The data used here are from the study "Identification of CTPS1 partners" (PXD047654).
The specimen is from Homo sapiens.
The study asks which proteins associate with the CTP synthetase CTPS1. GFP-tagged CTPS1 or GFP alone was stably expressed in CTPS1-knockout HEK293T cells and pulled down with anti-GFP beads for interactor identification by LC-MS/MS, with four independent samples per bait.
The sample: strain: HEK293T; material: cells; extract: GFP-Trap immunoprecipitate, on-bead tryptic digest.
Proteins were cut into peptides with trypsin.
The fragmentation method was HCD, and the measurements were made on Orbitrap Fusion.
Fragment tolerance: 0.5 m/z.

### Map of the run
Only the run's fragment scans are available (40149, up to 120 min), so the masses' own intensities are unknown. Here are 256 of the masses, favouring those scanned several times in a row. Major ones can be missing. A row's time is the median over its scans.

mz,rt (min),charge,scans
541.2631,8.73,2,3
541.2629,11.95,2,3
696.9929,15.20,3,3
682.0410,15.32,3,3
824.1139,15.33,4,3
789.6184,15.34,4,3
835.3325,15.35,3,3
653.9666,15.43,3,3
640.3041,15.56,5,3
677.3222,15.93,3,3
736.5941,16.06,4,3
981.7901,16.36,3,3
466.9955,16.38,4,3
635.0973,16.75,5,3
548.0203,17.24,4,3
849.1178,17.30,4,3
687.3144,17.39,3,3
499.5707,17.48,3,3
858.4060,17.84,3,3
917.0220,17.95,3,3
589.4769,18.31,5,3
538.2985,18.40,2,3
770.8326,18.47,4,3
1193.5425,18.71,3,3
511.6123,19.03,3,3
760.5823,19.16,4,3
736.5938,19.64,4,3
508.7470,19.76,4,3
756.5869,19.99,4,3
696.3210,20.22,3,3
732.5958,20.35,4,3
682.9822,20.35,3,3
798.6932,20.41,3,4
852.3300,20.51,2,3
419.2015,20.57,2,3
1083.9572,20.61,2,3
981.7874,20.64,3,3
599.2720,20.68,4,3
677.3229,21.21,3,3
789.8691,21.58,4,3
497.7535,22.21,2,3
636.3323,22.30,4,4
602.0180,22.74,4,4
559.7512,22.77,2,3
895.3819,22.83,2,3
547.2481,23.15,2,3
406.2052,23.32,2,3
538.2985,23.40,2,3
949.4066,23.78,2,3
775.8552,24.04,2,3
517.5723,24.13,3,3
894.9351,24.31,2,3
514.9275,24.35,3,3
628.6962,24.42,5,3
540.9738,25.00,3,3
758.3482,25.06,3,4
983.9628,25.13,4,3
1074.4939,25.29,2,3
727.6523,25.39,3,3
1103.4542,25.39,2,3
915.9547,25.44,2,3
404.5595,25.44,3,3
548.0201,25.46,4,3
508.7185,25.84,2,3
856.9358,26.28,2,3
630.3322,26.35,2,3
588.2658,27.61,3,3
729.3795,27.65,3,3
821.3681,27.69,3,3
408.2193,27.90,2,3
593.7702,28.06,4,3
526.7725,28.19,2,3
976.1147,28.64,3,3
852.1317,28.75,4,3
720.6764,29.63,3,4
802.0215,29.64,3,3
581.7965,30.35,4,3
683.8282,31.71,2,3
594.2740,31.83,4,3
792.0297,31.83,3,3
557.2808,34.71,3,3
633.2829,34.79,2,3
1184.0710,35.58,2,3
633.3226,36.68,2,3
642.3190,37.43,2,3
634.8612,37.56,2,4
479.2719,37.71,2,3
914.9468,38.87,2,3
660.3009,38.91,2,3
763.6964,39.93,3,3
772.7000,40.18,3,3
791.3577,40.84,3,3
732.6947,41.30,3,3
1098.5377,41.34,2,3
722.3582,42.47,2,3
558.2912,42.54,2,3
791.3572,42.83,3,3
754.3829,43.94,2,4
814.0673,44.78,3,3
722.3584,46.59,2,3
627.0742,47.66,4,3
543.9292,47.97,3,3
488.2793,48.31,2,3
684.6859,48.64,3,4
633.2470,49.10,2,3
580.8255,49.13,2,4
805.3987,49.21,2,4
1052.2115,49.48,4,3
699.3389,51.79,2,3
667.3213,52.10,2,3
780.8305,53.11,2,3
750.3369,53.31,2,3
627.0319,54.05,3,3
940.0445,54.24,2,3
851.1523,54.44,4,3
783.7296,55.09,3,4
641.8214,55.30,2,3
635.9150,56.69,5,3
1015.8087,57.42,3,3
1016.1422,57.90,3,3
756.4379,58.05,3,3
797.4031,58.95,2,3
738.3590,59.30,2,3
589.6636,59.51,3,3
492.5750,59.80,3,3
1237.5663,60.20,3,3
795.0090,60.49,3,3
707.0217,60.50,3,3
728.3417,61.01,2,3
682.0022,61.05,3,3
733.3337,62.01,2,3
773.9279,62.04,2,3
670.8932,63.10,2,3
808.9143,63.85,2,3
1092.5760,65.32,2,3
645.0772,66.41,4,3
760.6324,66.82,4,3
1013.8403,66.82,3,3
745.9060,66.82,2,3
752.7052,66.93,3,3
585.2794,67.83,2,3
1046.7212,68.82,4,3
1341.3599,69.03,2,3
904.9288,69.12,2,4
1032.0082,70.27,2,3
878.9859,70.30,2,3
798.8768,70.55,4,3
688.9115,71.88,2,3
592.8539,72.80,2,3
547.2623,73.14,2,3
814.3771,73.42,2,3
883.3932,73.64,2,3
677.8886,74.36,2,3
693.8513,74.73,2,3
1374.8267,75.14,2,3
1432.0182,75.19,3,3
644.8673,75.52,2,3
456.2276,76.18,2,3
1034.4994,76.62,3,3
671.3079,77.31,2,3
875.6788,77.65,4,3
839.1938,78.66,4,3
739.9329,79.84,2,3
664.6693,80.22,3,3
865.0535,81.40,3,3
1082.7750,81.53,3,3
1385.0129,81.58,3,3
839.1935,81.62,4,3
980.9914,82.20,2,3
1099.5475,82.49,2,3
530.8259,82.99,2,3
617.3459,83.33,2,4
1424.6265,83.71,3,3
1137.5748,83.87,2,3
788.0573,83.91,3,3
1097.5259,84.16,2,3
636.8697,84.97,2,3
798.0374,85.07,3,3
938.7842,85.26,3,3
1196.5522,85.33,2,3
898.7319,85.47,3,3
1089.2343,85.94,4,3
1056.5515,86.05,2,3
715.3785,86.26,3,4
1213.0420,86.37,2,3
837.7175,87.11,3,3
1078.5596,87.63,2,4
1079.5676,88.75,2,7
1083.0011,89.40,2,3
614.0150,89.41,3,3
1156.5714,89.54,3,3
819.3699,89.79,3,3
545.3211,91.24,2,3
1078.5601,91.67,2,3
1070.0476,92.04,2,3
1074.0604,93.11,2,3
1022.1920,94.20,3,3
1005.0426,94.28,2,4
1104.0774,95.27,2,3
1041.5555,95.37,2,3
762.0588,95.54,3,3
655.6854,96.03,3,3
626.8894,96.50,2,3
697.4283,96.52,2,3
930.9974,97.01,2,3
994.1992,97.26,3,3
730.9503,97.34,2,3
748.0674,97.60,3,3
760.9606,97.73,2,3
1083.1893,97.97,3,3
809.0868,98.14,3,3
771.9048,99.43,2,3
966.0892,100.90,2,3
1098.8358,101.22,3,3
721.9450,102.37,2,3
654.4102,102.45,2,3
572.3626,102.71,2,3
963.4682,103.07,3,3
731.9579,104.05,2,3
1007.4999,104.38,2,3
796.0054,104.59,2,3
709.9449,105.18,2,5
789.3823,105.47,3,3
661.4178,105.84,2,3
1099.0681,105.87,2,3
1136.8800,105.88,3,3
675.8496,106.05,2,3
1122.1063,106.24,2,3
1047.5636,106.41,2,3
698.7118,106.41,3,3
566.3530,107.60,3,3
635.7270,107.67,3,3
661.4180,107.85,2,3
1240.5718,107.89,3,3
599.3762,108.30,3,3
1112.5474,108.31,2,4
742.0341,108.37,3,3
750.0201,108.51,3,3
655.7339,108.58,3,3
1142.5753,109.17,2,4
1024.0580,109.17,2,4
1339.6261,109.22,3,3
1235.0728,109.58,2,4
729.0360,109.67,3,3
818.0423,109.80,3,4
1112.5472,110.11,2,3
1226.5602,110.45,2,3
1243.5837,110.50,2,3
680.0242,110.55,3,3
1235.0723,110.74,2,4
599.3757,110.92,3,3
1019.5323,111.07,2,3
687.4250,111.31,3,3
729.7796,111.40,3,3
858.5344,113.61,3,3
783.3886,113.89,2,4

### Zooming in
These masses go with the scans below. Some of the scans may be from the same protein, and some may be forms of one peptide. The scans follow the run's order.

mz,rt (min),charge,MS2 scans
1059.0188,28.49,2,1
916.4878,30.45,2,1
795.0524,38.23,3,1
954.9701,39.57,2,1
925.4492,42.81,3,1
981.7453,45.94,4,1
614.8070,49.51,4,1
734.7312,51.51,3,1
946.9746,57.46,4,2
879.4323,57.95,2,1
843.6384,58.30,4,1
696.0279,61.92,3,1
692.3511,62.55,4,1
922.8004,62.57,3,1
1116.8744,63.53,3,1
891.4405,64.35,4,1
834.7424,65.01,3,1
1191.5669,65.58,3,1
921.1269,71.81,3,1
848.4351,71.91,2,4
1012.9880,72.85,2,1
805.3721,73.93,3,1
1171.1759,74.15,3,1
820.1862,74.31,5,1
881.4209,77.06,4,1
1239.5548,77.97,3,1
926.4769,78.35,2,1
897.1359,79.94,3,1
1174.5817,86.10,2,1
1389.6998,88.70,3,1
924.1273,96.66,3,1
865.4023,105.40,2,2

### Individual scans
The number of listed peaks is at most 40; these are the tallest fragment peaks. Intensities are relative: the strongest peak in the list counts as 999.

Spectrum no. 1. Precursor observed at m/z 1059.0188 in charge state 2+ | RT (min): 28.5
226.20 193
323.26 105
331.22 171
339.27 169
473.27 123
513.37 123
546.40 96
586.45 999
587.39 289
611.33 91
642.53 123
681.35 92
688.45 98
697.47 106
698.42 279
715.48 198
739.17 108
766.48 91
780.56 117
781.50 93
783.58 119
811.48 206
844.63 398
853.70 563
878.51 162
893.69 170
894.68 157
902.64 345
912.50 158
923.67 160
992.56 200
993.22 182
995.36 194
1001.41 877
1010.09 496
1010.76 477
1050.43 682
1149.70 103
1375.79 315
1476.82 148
Ranked matches:
- QNAPPKGTDTQTPAVLS[+79.9663]PSK	80%
From: 28S rRNA (cytosine(4447)-C(5))-methyltransferase (NOP2, P46087), if the peptide is right
Interpreted peaks:
m/z 331.22: y3
m/z 611.33: y5
m/z 878.51: y8
m/z 902.64: y17^2
m/z 995.36: y19^2
m/z 513.37: y5-H3PO4
m/z 780.56: y8-H3PO4
m/z 853.70: y17-H3PO4^2
m/z 226.20: b2-NH3
m/z 992.56: b10-H2O
m/z 766.48: a8
m/z 893.69: b18-H3PO4^2 or y17-H2O^2
m/z 1010.09: prec-H3PO4^2
m/z 1050.43: prec-H2O^2

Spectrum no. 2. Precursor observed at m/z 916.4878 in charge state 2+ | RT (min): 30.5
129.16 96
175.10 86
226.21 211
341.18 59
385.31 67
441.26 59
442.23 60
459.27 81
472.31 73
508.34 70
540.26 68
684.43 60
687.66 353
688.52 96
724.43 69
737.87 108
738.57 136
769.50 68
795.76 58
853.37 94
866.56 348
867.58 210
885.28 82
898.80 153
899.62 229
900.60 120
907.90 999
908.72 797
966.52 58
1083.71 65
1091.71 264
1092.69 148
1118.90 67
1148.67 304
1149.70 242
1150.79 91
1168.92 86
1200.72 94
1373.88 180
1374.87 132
Ranked matches:
- QNDTPKGPQPPTVSPIR	99%
From: 28S rRNA (cytosine(4447)-C(5))-methyltransferase (NOP2, P46087)
Interpreted peaks:
m/z 175.10: y1
m/z 385.31: y3
m/z 472.31: y4
m/z 769.50: y7
m/z 866.56: y8
m/z 1091.71: y10
m/z 1148.67: y11
m/z 1373.88: y13
m/z 687.66: y13^2
m/z 737.87: y14^2
m/z 795.76: y15^2
m/z 459.27: b4
m/z 684.43: b6
m/z 966.52: b9
m/z 226.21: b2-NH3
m/z 341.18: b3-NH3
m/z 441.26: b4-H2O
m/z 442.23: b4-NH3
m/z 724.43: b7-NH3
m/z 907.90: prec-H2O^2
m/z 867.58: y8 iso1
m/z 1092.69: y10 iso1
m/z 1149.70: y11 iso1
m/z 1374.87: y13 iso1

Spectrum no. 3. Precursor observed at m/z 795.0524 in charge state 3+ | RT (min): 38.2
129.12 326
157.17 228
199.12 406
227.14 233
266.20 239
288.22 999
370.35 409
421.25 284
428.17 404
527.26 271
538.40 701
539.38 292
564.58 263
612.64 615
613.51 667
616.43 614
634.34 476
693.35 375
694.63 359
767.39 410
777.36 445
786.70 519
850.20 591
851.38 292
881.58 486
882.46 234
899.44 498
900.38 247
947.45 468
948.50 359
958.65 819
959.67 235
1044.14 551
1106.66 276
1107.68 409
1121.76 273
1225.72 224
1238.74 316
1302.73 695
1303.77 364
Ranked matches:
- KAAVPAPPPEPEGQDPPAPSQDTS	60%
From: Biorientation of chromosomes in cell division protein 1 (BOD1, Q96IK1), if the peptide is right
Interpreted peaks:
m/z 634.34: y6
m/z 899.44: y9
m/z 370.35: b4
m/z 538.40: b6
m/z 958.65: b10
m/z 539.38: b6 iso1
m/z 900.38: y9 iso1
m/z 959.67: b10 iso1

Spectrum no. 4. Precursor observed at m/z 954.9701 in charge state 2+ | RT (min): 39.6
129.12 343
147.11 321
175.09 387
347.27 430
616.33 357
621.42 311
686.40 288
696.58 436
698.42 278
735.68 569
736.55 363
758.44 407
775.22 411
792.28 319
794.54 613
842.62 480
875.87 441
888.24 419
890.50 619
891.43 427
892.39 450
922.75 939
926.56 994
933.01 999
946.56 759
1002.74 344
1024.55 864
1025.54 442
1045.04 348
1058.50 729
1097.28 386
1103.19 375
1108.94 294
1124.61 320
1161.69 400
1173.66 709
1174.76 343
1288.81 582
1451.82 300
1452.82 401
Ranked matches:
- TGYGELN[+0.9840]GNAGEREISLK	30%
- TGYGELNGN[+0.9840]AGEREISLK	10%
From: FMR1-interacting protein NUFIP2 (NUFIP2, Q7Z417), if the peptide is right
Interpreted peaks for the first candidate:
m/z 147.11: y1
m/z 347.27: y3
m/z 1002.74: y9
m/z 1173.66: y11
m/z 1288.81: y12
m/z 794.54: y15^2
m/z 875.87: y16^2
m/z 621.42: b6
m/z 129.12: y1-H2O
m/z 1174.76: y11 iso1

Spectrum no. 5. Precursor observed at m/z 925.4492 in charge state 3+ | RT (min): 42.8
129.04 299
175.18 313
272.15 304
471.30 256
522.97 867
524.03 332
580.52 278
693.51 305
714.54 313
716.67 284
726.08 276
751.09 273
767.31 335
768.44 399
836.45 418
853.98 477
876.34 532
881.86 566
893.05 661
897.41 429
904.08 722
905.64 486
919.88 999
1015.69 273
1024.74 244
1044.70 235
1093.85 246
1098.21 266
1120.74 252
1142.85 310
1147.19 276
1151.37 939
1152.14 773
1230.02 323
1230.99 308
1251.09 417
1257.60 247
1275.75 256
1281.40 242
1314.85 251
Ranked matches:
- [+42.0106]-ATTGTPTADRGDAAATDDPAARFQVQK	90%
From: Dipeptidyl peptidase 9 (DPP9, Q86TI2)
Interpreted peaks:
m/z 876.34: y7
m/z 1044.70: y9
m/z 522.97: y9^2
m/z 580.52: y10^2
m/z 1151.37: y22^2
m/z 1230.02: y24^2
m/z 1257.60: b13
m/z 751.09: b16^2
m/z 1314.85: b26^2
m/z 129.04: y1-H2O
m/z 905.64: b19-H2O^2
m/z 1093.85: y21-H2O^2 or y21-NH3^2

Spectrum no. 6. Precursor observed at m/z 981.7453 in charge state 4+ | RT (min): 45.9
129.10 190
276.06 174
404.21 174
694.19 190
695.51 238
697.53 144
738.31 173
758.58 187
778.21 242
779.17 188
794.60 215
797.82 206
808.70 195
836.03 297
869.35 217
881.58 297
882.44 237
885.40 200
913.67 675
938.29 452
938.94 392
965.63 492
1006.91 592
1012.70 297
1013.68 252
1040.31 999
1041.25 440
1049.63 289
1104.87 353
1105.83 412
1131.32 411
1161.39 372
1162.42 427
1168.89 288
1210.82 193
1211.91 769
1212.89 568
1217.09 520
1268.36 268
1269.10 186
Ranked matches:
- M[+15.9949]QQENMKPQEQLTLEPYERDHAVVVGVYRPPPK via the M+1 peak	85%
From: rRNA 2'-O-methyltransferase fibrillarin (FBL, P22087)
Interpreted peaks:
m/z 913.67: y8
m/z 1012.70: y9
m/z 1210.82: y11
m/z 1040.31: y18^2
m/z 1104.87: y19^2
m/z 1161.39: y20^2
m/z 1211.91: y21^2
m/z 1268.36: y22^2
m/z 1006.91: y26^3
m/z 1049.63: y27^3
m/z 1217.09: y31^3
m/z 276.06: b2
m/z 404.21: b3
m/z 778.21: b6
m/z 797.82: b19^3
m/z 836.03: b20^3
m/z 881.58: b21^3
m/z 938.29: b23^3
m/z 129.10: y1-H2O
m/z 1131.32: b9 or y29^3

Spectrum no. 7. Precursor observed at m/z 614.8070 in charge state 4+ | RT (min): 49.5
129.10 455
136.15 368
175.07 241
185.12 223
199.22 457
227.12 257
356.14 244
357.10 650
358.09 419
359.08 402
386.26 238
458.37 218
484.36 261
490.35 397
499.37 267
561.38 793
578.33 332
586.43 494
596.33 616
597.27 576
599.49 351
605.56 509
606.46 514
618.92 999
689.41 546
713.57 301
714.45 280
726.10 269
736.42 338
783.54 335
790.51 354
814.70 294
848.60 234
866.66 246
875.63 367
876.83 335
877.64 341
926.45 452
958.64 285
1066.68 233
Ranked matches:
- KLRDFPGSGYDLTDTTQADLSR	99%
From: Leucine-rich repeat and calponin homology domain-containing protein 2 (LRCH2, Q5VUJ6)
Interpreted peaks:
m/z 175.07: y1
m/z 490.35: y4
m/z 561.38: y5
m/z 689.41: y6
m/z 790.51: y7
m/z 814.70: b7
m/z 958.64: b9
m/z 618.92: b11^2
m/z 726.10: b13^2
m/z 484.36: b13^3
m/z 783.54: b14^2
m/z 136.15: imm Y

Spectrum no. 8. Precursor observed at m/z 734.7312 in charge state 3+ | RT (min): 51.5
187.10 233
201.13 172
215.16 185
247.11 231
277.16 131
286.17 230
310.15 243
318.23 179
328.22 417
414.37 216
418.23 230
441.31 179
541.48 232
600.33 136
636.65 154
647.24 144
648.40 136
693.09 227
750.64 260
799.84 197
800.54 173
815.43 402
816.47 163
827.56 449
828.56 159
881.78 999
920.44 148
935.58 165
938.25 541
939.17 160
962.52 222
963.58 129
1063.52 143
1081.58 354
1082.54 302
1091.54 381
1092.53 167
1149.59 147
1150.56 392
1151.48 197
Ranked matches:
- [+42.0106]-ATLIYVDKENGEPGTRVVAK	90%
From: Securin (PTTG1, O95997)
Interpreted peaks:
m/z 827.56: y8
m/z 414.37: y8^2
m/z 693.09: y13^2
m/z 750.64: y14^2
m/z 799.84: y15^2
m/z 881.78: y16^2
m/z 938.25: y17^2
m/z 215.16: b2
m/z 328.22: b3
m/z 441.31: b4
m/z 201.13: y2-NH3
m/z 310.15: b3-H2O
m/z 187.10: a2
m/z 828.56: y8 iso1

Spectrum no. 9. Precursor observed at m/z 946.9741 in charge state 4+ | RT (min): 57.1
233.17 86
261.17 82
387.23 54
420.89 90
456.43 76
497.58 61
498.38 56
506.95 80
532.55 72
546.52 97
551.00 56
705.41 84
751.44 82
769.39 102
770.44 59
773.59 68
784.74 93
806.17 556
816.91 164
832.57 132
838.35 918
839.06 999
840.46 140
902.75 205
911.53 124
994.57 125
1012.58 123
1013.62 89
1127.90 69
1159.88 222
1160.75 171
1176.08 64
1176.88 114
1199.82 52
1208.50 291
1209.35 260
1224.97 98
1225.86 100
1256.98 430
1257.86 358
Ranked matches:
- IFPPETSASVAATPPPSTASAPAAVNSSASADKPLSNM[+15.9949]K via the M+1 peak	40%
- IFPPETSASVAATPPPSTASAPAAVN[+0.9840]SSASADKPLSNM[+15.9949]K	10%
From: Poly [ADP-ribose] polymerase 1 (PARP1, P09874), if the peptide is right
Interpreted peaks for the first candidate:
m/z 705.41: y6
m/z 773.59: y24^3
m/z 806.17: y25^3
m/z 1256.98: y26^2
m/z 838.35: y26^3
m/z 261.17: b2
m/z 551.00: b11^2
m/z 233.17: a2
m/z 1159.88: y24^2 or b25^2
m/z 1208.50: y25^2 or b26-H2O^2

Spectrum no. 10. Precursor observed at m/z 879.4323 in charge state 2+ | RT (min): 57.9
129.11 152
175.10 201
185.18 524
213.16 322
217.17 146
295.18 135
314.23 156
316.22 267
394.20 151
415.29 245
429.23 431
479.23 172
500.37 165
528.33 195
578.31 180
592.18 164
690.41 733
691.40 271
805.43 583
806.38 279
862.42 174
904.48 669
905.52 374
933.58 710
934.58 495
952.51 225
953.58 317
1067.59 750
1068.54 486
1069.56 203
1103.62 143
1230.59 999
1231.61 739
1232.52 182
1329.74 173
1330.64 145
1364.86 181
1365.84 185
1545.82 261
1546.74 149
Ranked matches:
- VITDVYYVDGTEVER	99%
From: TP53-binding protein 1 (TP53BP1, Q12888)
Interpreted peaks:
m/z 175.10: y1
m/z 690.41: y6
m/z 805.43: y7
m/z 904.48: y8
m/z 1067.59: y9
m/z 1230.59: y10
m/z 1329.74: y11
m/z 1545.82: y13
m/z 213.16: b2
m/z 314.23: b3
m/z 429.23: b4
m/z 528.33: b5
m/z 691.40: b6
m/z 953.58: b8
m/z 394.20: y7-H2O^2
m/z 185.18: a2
m/z 500.37: a5
m/z 806.38: y7 iso1
m/z 905.52: y8 iso1
m/z 1231.61: y10 iso1
m/z 1330.64: y11 iso1
m/z 1546.74: y13 iso1

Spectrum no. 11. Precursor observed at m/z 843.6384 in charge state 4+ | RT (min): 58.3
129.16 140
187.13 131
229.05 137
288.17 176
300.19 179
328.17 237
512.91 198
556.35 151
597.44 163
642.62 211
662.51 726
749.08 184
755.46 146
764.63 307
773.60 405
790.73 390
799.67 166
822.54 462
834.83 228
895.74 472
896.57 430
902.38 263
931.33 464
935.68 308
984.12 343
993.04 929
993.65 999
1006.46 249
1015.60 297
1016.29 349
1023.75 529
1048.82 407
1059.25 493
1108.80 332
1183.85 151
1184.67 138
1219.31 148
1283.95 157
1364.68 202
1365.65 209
Ranked matches:
- [+42.0106]-ADVLDLHEAGGEDFAM[+15.9949]DEDGDESIHKLKEK	90%
From: RNA-binding protein 8A (RBM8A, Q9Y5S9)
Interpreted peaks:
m/z 642.62: y11^2
m/z 597.44: y15^3
m/z 931.33: y16^2
m/z 1183.85: y21^2
m/z 1219.31: y22^2
m/z 1015.60: y27^3
m/z 1048.82: y28^3
m/z 229.05: b2
m/z 328.17: b3
m/z 556.35: b5
m/z 935.68: b8
m/z 1006.46: b9
m/z 1364.68: b13
m/z 129.16: y1-H2O
m/z 300.19: a3
m/z 895.74: y7 or y15^2
m/z 1283.95: y11 or y23^2
m/z 1365.65: b13 iso1

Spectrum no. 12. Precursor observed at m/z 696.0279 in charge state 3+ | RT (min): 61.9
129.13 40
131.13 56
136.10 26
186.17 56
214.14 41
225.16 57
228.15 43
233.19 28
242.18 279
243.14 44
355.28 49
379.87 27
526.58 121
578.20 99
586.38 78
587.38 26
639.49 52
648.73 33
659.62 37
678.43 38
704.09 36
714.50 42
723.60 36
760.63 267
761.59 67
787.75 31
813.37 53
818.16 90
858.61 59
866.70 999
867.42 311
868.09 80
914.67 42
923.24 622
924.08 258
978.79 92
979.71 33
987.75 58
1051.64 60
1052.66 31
Ranked matches:
- IQLPDLENQRNFNELSR	99%
From: F-box only protein 31 (FBXO31, Q5XUX0)
Interpreted peaks:
m/z 639.49: y10^2
m/z 704.09: y11^2
m/z 760.63: y12^2
m/z 818.16: y13^2
m/z 866.70: y14^2
m/z 578.20: y14^3
m/z 923.24: y15^2
m/z 242.18: b2
m/z 355.28: b3
m/z 1051.64: b9
m/z 526.58: b9^2
m/z 225.16: b2-NH3
m/z 214.14: a2
m/z 1052.66: b9 iso1

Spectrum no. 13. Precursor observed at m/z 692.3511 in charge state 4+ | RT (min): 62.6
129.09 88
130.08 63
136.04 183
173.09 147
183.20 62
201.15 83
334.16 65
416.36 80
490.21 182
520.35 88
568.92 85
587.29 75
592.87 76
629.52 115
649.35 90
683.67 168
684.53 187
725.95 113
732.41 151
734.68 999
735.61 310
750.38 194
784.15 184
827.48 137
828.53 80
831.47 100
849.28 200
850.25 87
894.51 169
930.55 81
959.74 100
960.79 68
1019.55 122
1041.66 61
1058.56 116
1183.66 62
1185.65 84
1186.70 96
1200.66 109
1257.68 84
Ranked matches:
- RTFDETVSTYVPLAQQVEDFHKR	99%
From: Targeting protein for Xklp2 (TPX2, Q9ULW0)
Interpreted peaks:
m/z 587.29: y4
m/z 831.47: y6
m/z 930.55: y7
m/z 1058.56: y8
m/z 1186.70: y9
m/z 1257.68: y10
m/z 629.52: y10^2
m/z 734.68: y12^2
m/z 490.21: y12^3
m/z 784.15: y13^2
m/z 520.35: b4
m/z 649.35: b5
m/z 750.38: b6
m/z 1200.66: b10
m/z 1041.66: y8-NH3
m/z 732.41: b6-H2O
m/z 1019.55: b9-H2O
m/z 1183.66: b10-NH3
m/z 129.09: a1
m/z 416.36: y6^2 or b7-H2O^2
m/z 959.74: y16^2 or b17-H2O^2
m/z 136.04: imm Y

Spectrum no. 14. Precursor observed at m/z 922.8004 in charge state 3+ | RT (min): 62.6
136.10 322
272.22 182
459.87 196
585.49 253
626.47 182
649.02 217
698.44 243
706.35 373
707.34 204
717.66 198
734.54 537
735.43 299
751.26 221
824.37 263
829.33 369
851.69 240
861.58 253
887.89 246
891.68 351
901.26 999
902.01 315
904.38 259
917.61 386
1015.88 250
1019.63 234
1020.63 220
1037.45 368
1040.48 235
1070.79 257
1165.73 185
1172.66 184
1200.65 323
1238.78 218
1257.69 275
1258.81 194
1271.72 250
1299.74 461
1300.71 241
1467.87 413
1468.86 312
Same neutral mass as scan 13, in a different charge state and at about the same time. Shared peaks include scan 13's b10, y10 and y12^2.
Ranked matches:
- RTFDETVSTYVPLAQQVEDFHKR	90%
From: Targeting protein for Xklp2 (TPX2, Q9ULW0)
Interpreted peaks:
m/z 1257.69: y10
m/z 1467.87: y12
m/z 734.54: y12^2
m/z 1037.45: b9
m/z 1200.65: b10
m/z 1299.74: b11
m/z 1019.63: b9-H2O
m/z 1271.72: a11
m/z 1172.66: a10 or y20-H2O^2
m/z 136.10: imm Y
m/z 1258.81: y10 iso1
m/z 1300.71: b11 iso1
m/z 1468.86: y12 iso1

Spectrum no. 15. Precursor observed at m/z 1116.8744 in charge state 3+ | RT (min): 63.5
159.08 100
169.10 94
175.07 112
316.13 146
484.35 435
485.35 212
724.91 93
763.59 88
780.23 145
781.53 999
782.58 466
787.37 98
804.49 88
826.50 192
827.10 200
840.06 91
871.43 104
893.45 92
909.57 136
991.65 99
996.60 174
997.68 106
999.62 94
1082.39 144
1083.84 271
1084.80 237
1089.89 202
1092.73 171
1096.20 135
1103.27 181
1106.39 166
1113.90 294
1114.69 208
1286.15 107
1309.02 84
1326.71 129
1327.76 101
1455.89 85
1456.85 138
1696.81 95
Ranked matches:
- SVEYEGDLKSGTAETEPVEQDSSQPSLPLVR via the M+1 peak	85%
From: TP53-binding protein 1 (TP53BP1, Q12888)
Interpreted peaks:
m/z 175.07: y1
m/z 484.35: y4
m/z 781.53: y7
m/z 909.57: y8
m/z 996.60: y9
m/z 1326.71: y12
m/z 1455.89: y13
m/z 826.50: y15^2
m/z 316.13: b3
m/z 780.23: b7
m/z 893.45: b8
m/z 1696.81: b16
m/z 763.59: y7-H2O
m/z 169.10: b2-H2O
m/z 840.06: b16-H2O^2
m/z 159.08: a2
m/z 782.58: y7 iso1
m/z 997.68: y9 iso1
m/z 1327.76: y12 iso1

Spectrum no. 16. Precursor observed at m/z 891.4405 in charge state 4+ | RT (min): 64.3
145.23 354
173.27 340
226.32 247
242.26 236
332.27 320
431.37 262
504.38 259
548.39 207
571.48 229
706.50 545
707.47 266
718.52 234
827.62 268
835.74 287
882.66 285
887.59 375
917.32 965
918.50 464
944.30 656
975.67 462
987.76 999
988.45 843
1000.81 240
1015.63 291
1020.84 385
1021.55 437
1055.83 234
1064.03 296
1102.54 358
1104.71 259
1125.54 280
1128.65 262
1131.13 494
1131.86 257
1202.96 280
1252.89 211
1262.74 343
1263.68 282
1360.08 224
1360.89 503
Ranked matches:
- ATSDEVLQSDLSAHYIPKETDGTEGTVEIETVK	90%
From: Protein phosphatase 1E (PPM1E, Q8WY54)
Interpreted peaks:
m/z 718.52: y6
m/z 975.67: y9
m/z 1104.71: y10
m/z 1262.74: y12
m/z 917.32: y17^2
m/z 1202.96: y22^2
m/z 1360.08: y25^2
m/z 987.76: y27^3
m/z 1020.84: y28^3
m/z 1064.03: y29^3
m/z 1131.13: y31^3
m/z 173.27: b2
m/z 504.38: b5
m/z 882.66: b25^3
m/z 571.48: y5-H2O
m/z 242.26: b3-H2O
m/z 145.23: a2
m/z 1263.68: y12 iso1

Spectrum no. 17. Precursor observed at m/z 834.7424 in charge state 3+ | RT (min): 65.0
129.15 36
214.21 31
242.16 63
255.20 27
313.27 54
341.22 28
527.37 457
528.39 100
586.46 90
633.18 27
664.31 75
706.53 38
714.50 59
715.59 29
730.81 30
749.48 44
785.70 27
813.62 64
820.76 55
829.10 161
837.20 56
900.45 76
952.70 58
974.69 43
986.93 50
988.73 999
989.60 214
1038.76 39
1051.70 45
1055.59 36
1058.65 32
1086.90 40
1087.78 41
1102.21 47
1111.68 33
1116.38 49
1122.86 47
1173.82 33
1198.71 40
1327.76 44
Ranked matches:
- [+42.0106]-AGAAAESGRELWTFAGSRDPSAPR	90%
From: Molybdenum cofactor sulfurase (MOCOS, Q96EN8)
Interpreted peaks:
m/z 527.37: y5
m/z 664.31: y18^3
m/z 242.16: b3
m/z 313.27: b4
m/z 813.62: b9
m/z 1055.59: b11
m/z 988.73: b19^2
m/z 1116.38: b22^2
m/z 214.21: a3
m/z 829.10: prec-H2O^3

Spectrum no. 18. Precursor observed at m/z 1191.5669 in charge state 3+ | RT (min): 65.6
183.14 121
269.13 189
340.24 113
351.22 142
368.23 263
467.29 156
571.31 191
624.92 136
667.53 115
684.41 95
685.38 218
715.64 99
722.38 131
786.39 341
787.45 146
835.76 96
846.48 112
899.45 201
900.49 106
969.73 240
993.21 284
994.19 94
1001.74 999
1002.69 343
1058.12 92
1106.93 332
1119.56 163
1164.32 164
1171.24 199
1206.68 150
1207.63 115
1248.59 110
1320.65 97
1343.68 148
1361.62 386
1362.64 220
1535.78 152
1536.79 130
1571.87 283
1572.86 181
Ranked matches:
- SGENQSVDKSDTIPIPNGVVTNNSGYITNGYM[+15.9949]GK	90%
From: FMR1-interacting protein NUFIP2 (NUFIP2, Q7Z417)
Interpreted peaks:
m/z 351.22: y3
m/z 571.31: y5
m/z 685.38: y6
m/z 786.39: y7
m/z 899.45: y8
m/z 1119.56: y10
m/z 1206.68: y11
m/z 1320.65: y12
m/z 1535.78: y14
m/z 1001.74: y19^2
m/z 1058.12: y20^2
m/z 1106.93: y21^2
m/z 1248.59: b12
m/z 624.92: b12^2
m/z 1361.62: b13
m/z 1571.87: b15
m/z 684.41: b7-H2O
m/z 1343.68: b13-H2O
m/z 787.45: y7 iso1
m/z 900.49: y8 iso1
m/z 1207.63: y11 iso1
m/z 1362.64: b13 iso1
m/z 1536.79: y14 iso1
m/z 1572.86: b15 iso1

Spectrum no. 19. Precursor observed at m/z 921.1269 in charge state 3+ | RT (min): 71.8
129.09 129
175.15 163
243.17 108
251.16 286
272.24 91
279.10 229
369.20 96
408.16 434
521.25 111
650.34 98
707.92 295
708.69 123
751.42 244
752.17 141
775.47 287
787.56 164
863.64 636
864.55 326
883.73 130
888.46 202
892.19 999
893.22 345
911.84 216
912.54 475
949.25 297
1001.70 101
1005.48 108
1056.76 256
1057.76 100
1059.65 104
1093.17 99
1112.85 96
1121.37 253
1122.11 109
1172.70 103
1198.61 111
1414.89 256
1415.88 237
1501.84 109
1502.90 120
Ranked matches:
- DYEIESQNPLASPTNTLLGSAKEQR	99%
From: FMR1-interacting protein NUFIP2 (NUFIP2, Q7Z417)
Interpreted peaks:
m/z 175.15: y1
m/z 775.47: y7
m/z 888.46: y8
m/z 1001.70: y9
m/z 1414.89: y13
m/z 707.92: y13^2
m/z 1501.84: y14
m/z 751.42: y14^2
m/z 892.19: y17^2
m/z 949.25: y18^2
m/z 1056.76: y20^2
m/z 1121.37: y21^2
m/z 279.10: b2
m/z 408.16: b3
m/z 521.25: b4
m/z 650.34: b5
m/z 369.20: b6^2
m/z 1198.61: y11-H2O
m/z 251.16: a2
m/z 1415.88: y13 iso1
m/z 1502.90: y14 iso1

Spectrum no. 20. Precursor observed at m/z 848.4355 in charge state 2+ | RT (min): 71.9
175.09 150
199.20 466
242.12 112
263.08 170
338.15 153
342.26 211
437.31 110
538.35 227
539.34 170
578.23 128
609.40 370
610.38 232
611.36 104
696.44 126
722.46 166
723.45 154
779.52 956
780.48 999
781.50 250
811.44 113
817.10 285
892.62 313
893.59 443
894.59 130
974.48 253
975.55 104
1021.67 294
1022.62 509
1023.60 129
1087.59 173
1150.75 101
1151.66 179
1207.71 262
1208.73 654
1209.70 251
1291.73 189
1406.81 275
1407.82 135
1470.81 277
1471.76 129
Ranked matches: unidentified

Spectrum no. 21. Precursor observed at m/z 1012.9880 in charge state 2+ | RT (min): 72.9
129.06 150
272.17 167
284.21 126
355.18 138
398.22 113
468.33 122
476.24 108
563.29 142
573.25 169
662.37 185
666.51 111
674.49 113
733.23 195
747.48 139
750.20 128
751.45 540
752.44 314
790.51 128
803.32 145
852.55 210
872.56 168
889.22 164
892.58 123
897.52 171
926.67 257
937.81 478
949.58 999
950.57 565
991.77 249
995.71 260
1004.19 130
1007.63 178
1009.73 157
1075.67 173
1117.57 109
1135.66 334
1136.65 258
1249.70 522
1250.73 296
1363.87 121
Ranked matches: no reliable match

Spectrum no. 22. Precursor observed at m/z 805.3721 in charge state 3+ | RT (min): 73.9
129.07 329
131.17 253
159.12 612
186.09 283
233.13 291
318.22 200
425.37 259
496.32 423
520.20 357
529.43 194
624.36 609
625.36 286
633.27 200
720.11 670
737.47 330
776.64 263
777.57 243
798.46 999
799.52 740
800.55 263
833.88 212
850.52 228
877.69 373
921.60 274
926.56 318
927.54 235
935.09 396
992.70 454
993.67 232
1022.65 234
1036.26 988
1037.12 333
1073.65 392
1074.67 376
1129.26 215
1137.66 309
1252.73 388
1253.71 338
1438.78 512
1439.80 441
Ranked matches:
- GTGQSDDSDIWDDTALIKAYDK	99%
From: Survival motor neuron protein (SMN1, Q16637)
Interpreted peaks:
m/z 425.37: y3
m/z 496.32: y4
m/z 624.36: y5
m/z 737.47: y6
m/z 850.52: y7
m/z 921.60: y8
m/z 1022.65: y9
m/z 1137.66: y10
m/z 1252.73: y11
m/z 1438.78: y12
m/z 720.11: y12^2
m/z 776.64: y13^2
m/z 833.88: y14^2
m/z 877.69: y15^2
m/z 935.09: y16^2
m/z 992.70: y17^2
m/z 1036.26: y18^2
m/z 129.07: y1-H2O
m/z 131.17: a2
m/z 633.27: a7
m/z 625.36: y5 iso1
m/z 1253.71: y11 iso1
m/z 1439.80: y12 iso1

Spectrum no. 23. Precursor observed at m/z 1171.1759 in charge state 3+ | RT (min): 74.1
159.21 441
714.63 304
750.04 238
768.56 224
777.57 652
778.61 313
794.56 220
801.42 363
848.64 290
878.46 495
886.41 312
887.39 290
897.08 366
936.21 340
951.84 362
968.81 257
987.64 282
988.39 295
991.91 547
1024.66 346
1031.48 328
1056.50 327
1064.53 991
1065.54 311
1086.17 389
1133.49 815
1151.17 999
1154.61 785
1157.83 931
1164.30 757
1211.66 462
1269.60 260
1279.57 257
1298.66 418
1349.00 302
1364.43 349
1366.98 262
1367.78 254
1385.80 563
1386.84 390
Ranked matches:
- AREEASNESGFWSADETSTASSFWTGEETSVR	90%
From: G-protein coupled receptor-associated sorting protein 2 (GPRASP2, Q96D09)
Interpreted peaks:
m/z 777.57: y7
m/z 878.46: y8
m/z 1064.53: y9
m/z 1211.66: y10
m/z 1298.66: y11
m/z 1385.80: y12
m/z 1269.60: y23^2
m/z 1031.48: b10
m/z 1151.17: b22^2
m/z 968.81: b18-H2O^2
m/z 159.21: imm W
m/z 778.61: y7 iso1
m/z 1065.54: y9 iso1
m/z 1386.84: y12 iso1

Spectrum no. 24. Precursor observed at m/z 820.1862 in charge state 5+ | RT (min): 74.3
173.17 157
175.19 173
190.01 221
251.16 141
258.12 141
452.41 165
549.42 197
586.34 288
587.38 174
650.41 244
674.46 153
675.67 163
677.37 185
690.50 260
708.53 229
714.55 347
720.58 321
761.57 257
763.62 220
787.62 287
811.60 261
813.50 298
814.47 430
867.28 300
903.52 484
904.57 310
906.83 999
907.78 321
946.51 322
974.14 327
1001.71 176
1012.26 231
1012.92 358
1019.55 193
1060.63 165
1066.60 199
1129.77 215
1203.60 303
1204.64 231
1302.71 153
Ranked matches:
- [+42.0106]-M[+15.9949]QEKDASSQGFLPHFQHFATQAIHVGQDPEQWTSR	90%
From: Cystathionine gamma-lyase (CTH, P32929)
Interpreted peaks:
m/z 175.19: y1
m/z 549.42: y4
m/z 677.37: y5
m/z 903.52: y7
m/z 452.41: y7^2
m/z 1203.60: y10
m/z 1302.71: y11
m/z 720.58: y12^2
m/z 906.83: y23^3
m/z 1012.26: y26^3
m/z 190.01: b1
m/z 690.50: b5
m/z 761.57: b6
m/z 904.57: y7 iso1
m/z 1204.64: y10 iso1

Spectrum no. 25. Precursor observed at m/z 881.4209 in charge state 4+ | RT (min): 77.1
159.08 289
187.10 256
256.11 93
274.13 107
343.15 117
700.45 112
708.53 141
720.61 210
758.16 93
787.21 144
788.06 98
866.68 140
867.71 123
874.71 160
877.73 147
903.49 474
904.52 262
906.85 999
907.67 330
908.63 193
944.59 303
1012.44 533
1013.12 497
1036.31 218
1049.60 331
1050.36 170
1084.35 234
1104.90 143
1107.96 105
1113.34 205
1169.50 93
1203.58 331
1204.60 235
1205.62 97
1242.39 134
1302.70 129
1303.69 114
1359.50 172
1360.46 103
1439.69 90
Compared with scan 24, this peptide measures about 574.24 Da lighter. Recurring here: scan 24's y10, y11, y12^2 and y26^3. Shifted by that mass: that scan's b6 to 187.10 (b2 here).
Ranked matches:
- DASSQGFLPHFQHFATQAIHVGQDPEQWTSR	90%
From: Cystathionine gamma-lyase (CTH, P32929)
Interpreted peaks:
m/z 1203.58: y10
m/z 1302.70: y11
m/z 1439.69: y12
m/z 720.61: y12^2
m/z 1036.31: y18^2
m/z 1104.90: y19^2
m/z 1242.39: y21^2
m/z 944.59: y24^3
m/z 1012.44: y26^3
m/z 1113.34: y29^3
m/z 187.10: b2
m/z 274.13: b3
m/z 256.11: b3-H2O
m/z 343.15: b4-H2O
m/z 1169.50: b11-H2O
m/z 903.49: y7 or b9
m/z 906.85: y23^3 or b25^3
m/z 1359.50: y23^2 or b25^2
m/z 1204.60: y10 iso1
m/z 1303.69: y11 iso1

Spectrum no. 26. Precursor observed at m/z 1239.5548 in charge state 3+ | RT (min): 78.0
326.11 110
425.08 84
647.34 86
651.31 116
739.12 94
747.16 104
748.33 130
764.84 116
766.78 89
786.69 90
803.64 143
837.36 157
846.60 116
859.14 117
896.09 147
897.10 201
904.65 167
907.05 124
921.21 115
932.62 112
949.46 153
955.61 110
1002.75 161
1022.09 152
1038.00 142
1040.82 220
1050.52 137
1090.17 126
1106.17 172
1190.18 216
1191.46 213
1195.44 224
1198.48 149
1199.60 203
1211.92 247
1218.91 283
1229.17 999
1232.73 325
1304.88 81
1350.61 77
Ranked matches: unidentified

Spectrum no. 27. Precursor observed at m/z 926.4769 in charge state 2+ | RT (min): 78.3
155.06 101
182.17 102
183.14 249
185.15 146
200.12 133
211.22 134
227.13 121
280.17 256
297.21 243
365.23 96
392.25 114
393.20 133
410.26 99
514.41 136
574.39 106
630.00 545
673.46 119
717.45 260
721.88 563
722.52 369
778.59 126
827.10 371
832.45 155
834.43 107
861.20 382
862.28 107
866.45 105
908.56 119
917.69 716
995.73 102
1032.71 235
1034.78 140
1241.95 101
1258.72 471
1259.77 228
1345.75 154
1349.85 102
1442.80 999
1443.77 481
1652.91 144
Ranked matches:
- QAPLPSPESLDLGRSDGL	99%
From: Nuclear factor of activated T-cells, cytoplasmic 3 (NFATC3, Q12968)
Interpreted peaks:
m/z 717.45: y7
m/z 832.45: y8
m/z 1032.71: y10
m/z 1258.72: y12
m/z 630.00: y12^2
m/z 1345.75: y13
m/z 1442.80: y14
m/z 721.88: y14^2
m/z 778.59: y15^2
m/z 1652.91: y16
m/z 827.10: y16^2
m/z 200.12: b2
m/z 297.21: b3
m/z 410.26: b4
m/z 861.20: b17^2
m/z 182.17: b2-H2O
m/z 183.14: b2-NH3
m/z 280.17: b3-NH3
m/z 392.25: b4-H2O
m/z 393.20: b4-NH3
m/z 673.46: b7-H2O
m/z 917.69: prec-H2O^2
m/z 1259.77: y12 iso1
m/z 1443.77: y14 iso1

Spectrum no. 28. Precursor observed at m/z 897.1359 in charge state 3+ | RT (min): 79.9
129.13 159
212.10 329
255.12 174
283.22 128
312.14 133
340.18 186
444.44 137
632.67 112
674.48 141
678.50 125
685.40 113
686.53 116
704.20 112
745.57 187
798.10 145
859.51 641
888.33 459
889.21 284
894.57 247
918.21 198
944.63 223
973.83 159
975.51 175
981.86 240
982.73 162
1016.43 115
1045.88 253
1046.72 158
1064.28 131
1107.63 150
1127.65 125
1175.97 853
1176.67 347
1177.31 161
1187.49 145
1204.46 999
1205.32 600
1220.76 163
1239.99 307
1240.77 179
Ranked matches:
- GGPAGPYQQSQRLELYAQATEALLK	90%
From: Nondiscriminating glutamyl-tRNA synthetase EARS2, mitochondrial (EARS2, Q5JPH6)
Interpreted peaks:
m/z 444.44: y4
m/z 674.48: y6
m/z 745.57: y7
m/z 944.63: y9
m/z 1107.63: y10
m/z 1220.76: y11
m/z 981.86: y17^2
m/z 1045.88: y18^2
m/z 1175.97: y20^2
m/z 1204.46: y21^2
m/z 1239.99: y22^2
m/z 859.51: y23^3
m/z 212.10: b3
m/z 283.22: b4
m/z 340.18: b5
m/z 129.13: y1-H2O

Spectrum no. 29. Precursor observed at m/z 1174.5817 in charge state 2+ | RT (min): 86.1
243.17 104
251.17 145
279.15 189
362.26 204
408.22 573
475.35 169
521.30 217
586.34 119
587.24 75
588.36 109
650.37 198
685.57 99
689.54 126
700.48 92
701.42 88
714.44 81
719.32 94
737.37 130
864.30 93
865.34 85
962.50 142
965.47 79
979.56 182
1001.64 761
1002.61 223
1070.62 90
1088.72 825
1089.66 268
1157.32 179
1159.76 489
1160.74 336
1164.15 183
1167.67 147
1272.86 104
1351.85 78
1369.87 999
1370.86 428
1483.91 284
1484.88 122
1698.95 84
Compared with scan 19, the neutral mass is about 413.21 Da lighter. Shared peaks include scan 19's b2, b3, b4 and b5. Moved by the same mass: that scan's y7 to 362.26 (y4 here), y8 to 475.35 (y5 here), y9 to 588.36 (y6 here), y13 to 1001.64 (y10 here), y14 to 1088.72 (y11 here).
Ranked matches:
- DYEIESQNPLASPTNTLLGSAK	99%
From: FMR1-interacting protein NUFIP2 (NUFIP2, Q7Z417)
Interpreted peaks:
m/z 362.26: y4
m/z 475.35: y5
m/z 588.36: y6
m/z 689.54: y7
m/z 1001.64: y10
m/z 1088.72: y11
m/z 1159.76: y12
m/z 1272.86: y13
m/z 1369.87: y14
m/z 685.57: y14^2
m/z 1483.91: y15
m/z 1698.95: y17
m/z 279.15: b2
m/z 408.22: b3
m/z 521.30: b4
m/z 650.37: b5
m/z 737.37: b6
m/z 979.56: b8
m/z 1070.62: y11-H2O
m/z 1351.85: y14-H2O
m/z 719.32: b6-H2O
m/z 962.50: b8-NH3
m/z 251.17: a2
m/z 1002.61: y10 iso1
m/z 1089.66: y11 iso1
m/z 1160.74: y12 iso1
m/z 1370.86: y14 iso1
m/z 1484.88: y15 iso1

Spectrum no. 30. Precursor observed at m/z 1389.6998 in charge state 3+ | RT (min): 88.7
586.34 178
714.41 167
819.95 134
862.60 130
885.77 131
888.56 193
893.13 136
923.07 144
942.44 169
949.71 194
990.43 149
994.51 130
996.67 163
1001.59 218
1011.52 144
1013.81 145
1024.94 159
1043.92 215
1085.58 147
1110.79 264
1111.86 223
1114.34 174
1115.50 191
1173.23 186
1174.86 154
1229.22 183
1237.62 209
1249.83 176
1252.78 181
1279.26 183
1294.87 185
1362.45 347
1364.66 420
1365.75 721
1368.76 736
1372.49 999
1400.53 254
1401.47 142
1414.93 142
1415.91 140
Ranked matches:
- ADTSSQGALVFLSKDYEIESQNPLASPTNTLLGSAKEQR via the M+1 peak	25%
- ADTSSQGALVFLSKDYEIESQNPLASPTN[+0.9840]TLLGSAKEQR	10%
- ADTSSQGALVFLSKDYEIESQN[+0.9840]PLASPTNTLLGSAKEQR	5%
- ADTSSQ[+0.9840]GALVFLSKDYEIESQNPLASPTNTLLGSAKEQR	5%
From: FMR1-interacting protein NUFIP2 (NUFIP2, Q7Z417), if the peptide is right
Interpreted peaks for the first candidate:
m/z 888.56: y8
m/z 1001.59: y9
m/z 1414.93: y13
m/z 1365.75: y38^3
m/z 1085.58: y10-NH3
m/z 1415.91: y13 iso1

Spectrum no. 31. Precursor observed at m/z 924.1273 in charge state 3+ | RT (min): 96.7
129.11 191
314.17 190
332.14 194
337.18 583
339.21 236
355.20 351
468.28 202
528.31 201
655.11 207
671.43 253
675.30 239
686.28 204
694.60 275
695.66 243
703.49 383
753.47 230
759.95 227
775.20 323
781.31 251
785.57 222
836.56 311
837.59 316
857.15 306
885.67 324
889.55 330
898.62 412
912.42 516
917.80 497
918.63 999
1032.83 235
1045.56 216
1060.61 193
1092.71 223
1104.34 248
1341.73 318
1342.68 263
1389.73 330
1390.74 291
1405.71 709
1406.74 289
Ranked matches:
- MSLVEPQIPGISIPTDTSNM[+15.9949]DLNGPK	90%
From: Exosome complex exonuclease RRP44 (DIS3, Q9Y2L1)
Interpreted peaks:
m/z 528.31: y5
m/z 1092.71: y10
m/z 655.11: y12^2
m/z 1405.71: y13
m/z 703.49: y13^2
m/z 759.95: y14^2
m/z 332.14: b3
m/z 785.57: b7
m/z 898.62: b8
m/z 129.11: y1-H2O
m/z 694.60: y13-H2O^2
m/z 314.17: b3-H2O
m/z 1406.74: y13 iso1

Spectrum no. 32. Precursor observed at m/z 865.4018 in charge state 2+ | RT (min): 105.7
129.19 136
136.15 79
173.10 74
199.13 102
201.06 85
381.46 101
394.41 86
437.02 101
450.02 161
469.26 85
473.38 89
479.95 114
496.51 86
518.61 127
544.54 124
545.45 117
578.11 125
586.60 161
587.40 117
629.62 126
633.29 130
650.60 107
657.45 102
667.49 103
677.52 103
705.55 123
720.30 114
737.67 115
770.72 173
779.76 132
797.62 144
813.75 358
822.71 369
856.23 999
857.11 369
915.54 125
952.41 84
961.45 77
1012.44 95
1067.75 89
Ranked matches: none found

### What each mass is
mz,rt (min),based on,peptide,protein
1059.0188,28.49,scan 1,QNAPPKGTDTQTPAVLS[+79.9663]PSK (uncertain),"NOP2, if the peptide is right"
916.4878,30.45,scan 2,QNDTPKGPQPPTVSPIR,NOP2
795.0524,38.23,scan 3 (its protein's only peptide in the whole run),KAAVPAPPPEPEGQDPPAPSQDTS (uncertain),"BOD1, if the peptide is right (rests on one peptide)"
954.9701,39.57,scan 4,TGYGELN[+0.9840]GNAGEREISLK (only a guess),"NUFIP2, if the peptide is right"
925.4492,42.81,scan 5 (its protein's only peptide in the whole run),[+42.0106]-ATTGTPTADRGDAAATDDPAARFQVQK,DPP9 (rests on one peptide)
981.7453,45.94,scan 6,M[+15.9949]QQENMKPQEQLTLEPYERDHAVVVGVYRPPPK via the M+1 peak,FBL
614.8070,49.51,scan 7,KLRDFPGSGYDLTDTTQADLSR,LRCH2
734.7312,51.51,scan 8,[+42.0106]-ATLIYVDKENGEPGTRVVAK,PTTG1
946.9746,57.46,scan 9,IFPPETSASVAATPPPSTASAPAAVNSSASADKPLSNM[+15.9949]K via the M+1 peak (only a guess),"PARP1, if the peptide is right"
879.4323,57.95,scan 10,VITDVYYVDGTEVER,TP53BP1
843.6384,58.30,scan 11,[+42.0106]-ADVLDLHEAGGEDFAM[+15.9949]DEDGDESIHKLKEK,RBM8A
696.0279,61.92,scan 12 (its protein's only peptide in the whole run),IQLPDLENQRNFNELSR,FBXO31 (rests on one peptide)
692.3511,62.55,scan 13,RTFDETVSTYVPLAQQVEDFHKR,TPX2
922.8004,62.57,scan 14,RTFDETVSTYVPLAQQVEDFHKR,TPX2
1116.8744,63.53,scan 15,SVEYEGDLKSGTAETEPVEQDSSQPSLPLVR via the M+1 peak,TP53BP1
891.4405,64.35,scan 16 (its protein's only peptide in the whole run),ATSDEVLQSDLSAHYIPKETDGTEGTVEIETVK,PPM1E (rests on one peptide)
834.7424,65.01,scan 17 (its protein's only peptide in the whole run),[+42.0106]-AGAAAESGRELWTFAGSRDPSAPR,MOCOS (rests on one peptide)
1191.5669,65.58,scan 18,SGENQSVDKSDTIPIPNGVVTNNSGYITNGYM[+15.9949]GK,NUFIP2
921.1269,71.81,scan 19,DYEIESQNPLASPTNTLLGSAKEQR,NUFIP2
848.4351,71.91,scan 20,unassigned,-
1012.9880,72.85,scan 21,unassigned,-
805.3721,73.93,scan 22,GTGQSDDSDIWDDTALIKAYDK,SMN1
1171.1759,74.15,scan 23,AREEASNESGFWSADETSTASSFWTGEETSVR,GPRASP2
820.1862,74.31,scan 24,[+42.0106]-M[+15.9949]QEKDASSQGFLPHFQHFATQAIHVGQDPEQWTSR,CTH
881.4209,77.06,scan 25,DASSQGFLPHFQHFATQAIHVGQDPEQWTSR,CTH
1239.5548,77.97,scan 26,unassigned,-
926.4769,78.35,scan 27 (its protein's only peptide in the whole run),QAPLPSPESLDLGRSDGL,NFATC3 (rests on one peptide)
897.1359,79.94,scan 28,GGPAGPYQQSQRLELYAQATEALLK,EARS2
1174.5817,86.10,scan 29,DYEIESQNPLASPTNTLLGSAK,NUFIP2
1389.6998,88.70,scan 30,ADTSSQGALVFLSKDYEIESQNPLASPTNTLLGSAKEQR via the M+1 peak (only a guess),"NUFIP2, if the peptide is right"
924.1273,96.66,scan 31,MSLVEPQIPGISIPTDTSNM[+15.9949]DLNGPK,DIS3
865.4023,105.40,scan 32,unassigned,-

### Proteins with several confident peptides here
- Scans 10 and 15: 2 peptides of TP53-binding protein 1 (TP53BP1, Q12888). These scans cover residues 809-839 and 1253-1267 of its 1972 residues.
- Scans 18, 19 and 29: 3 peptides of FMR1-interacting protein NUFIP2 (NUFIP2, Q7Z417). These scans cover residues 172-205 and 618-642 of its 695 residues. Scans 4 and 30 may belong here too.
- Scans 24 and 25: 2 peptides of Cystathionine gamma-lyase (CTH, P32929). These scans cover residues 1-35 of its 405 residues.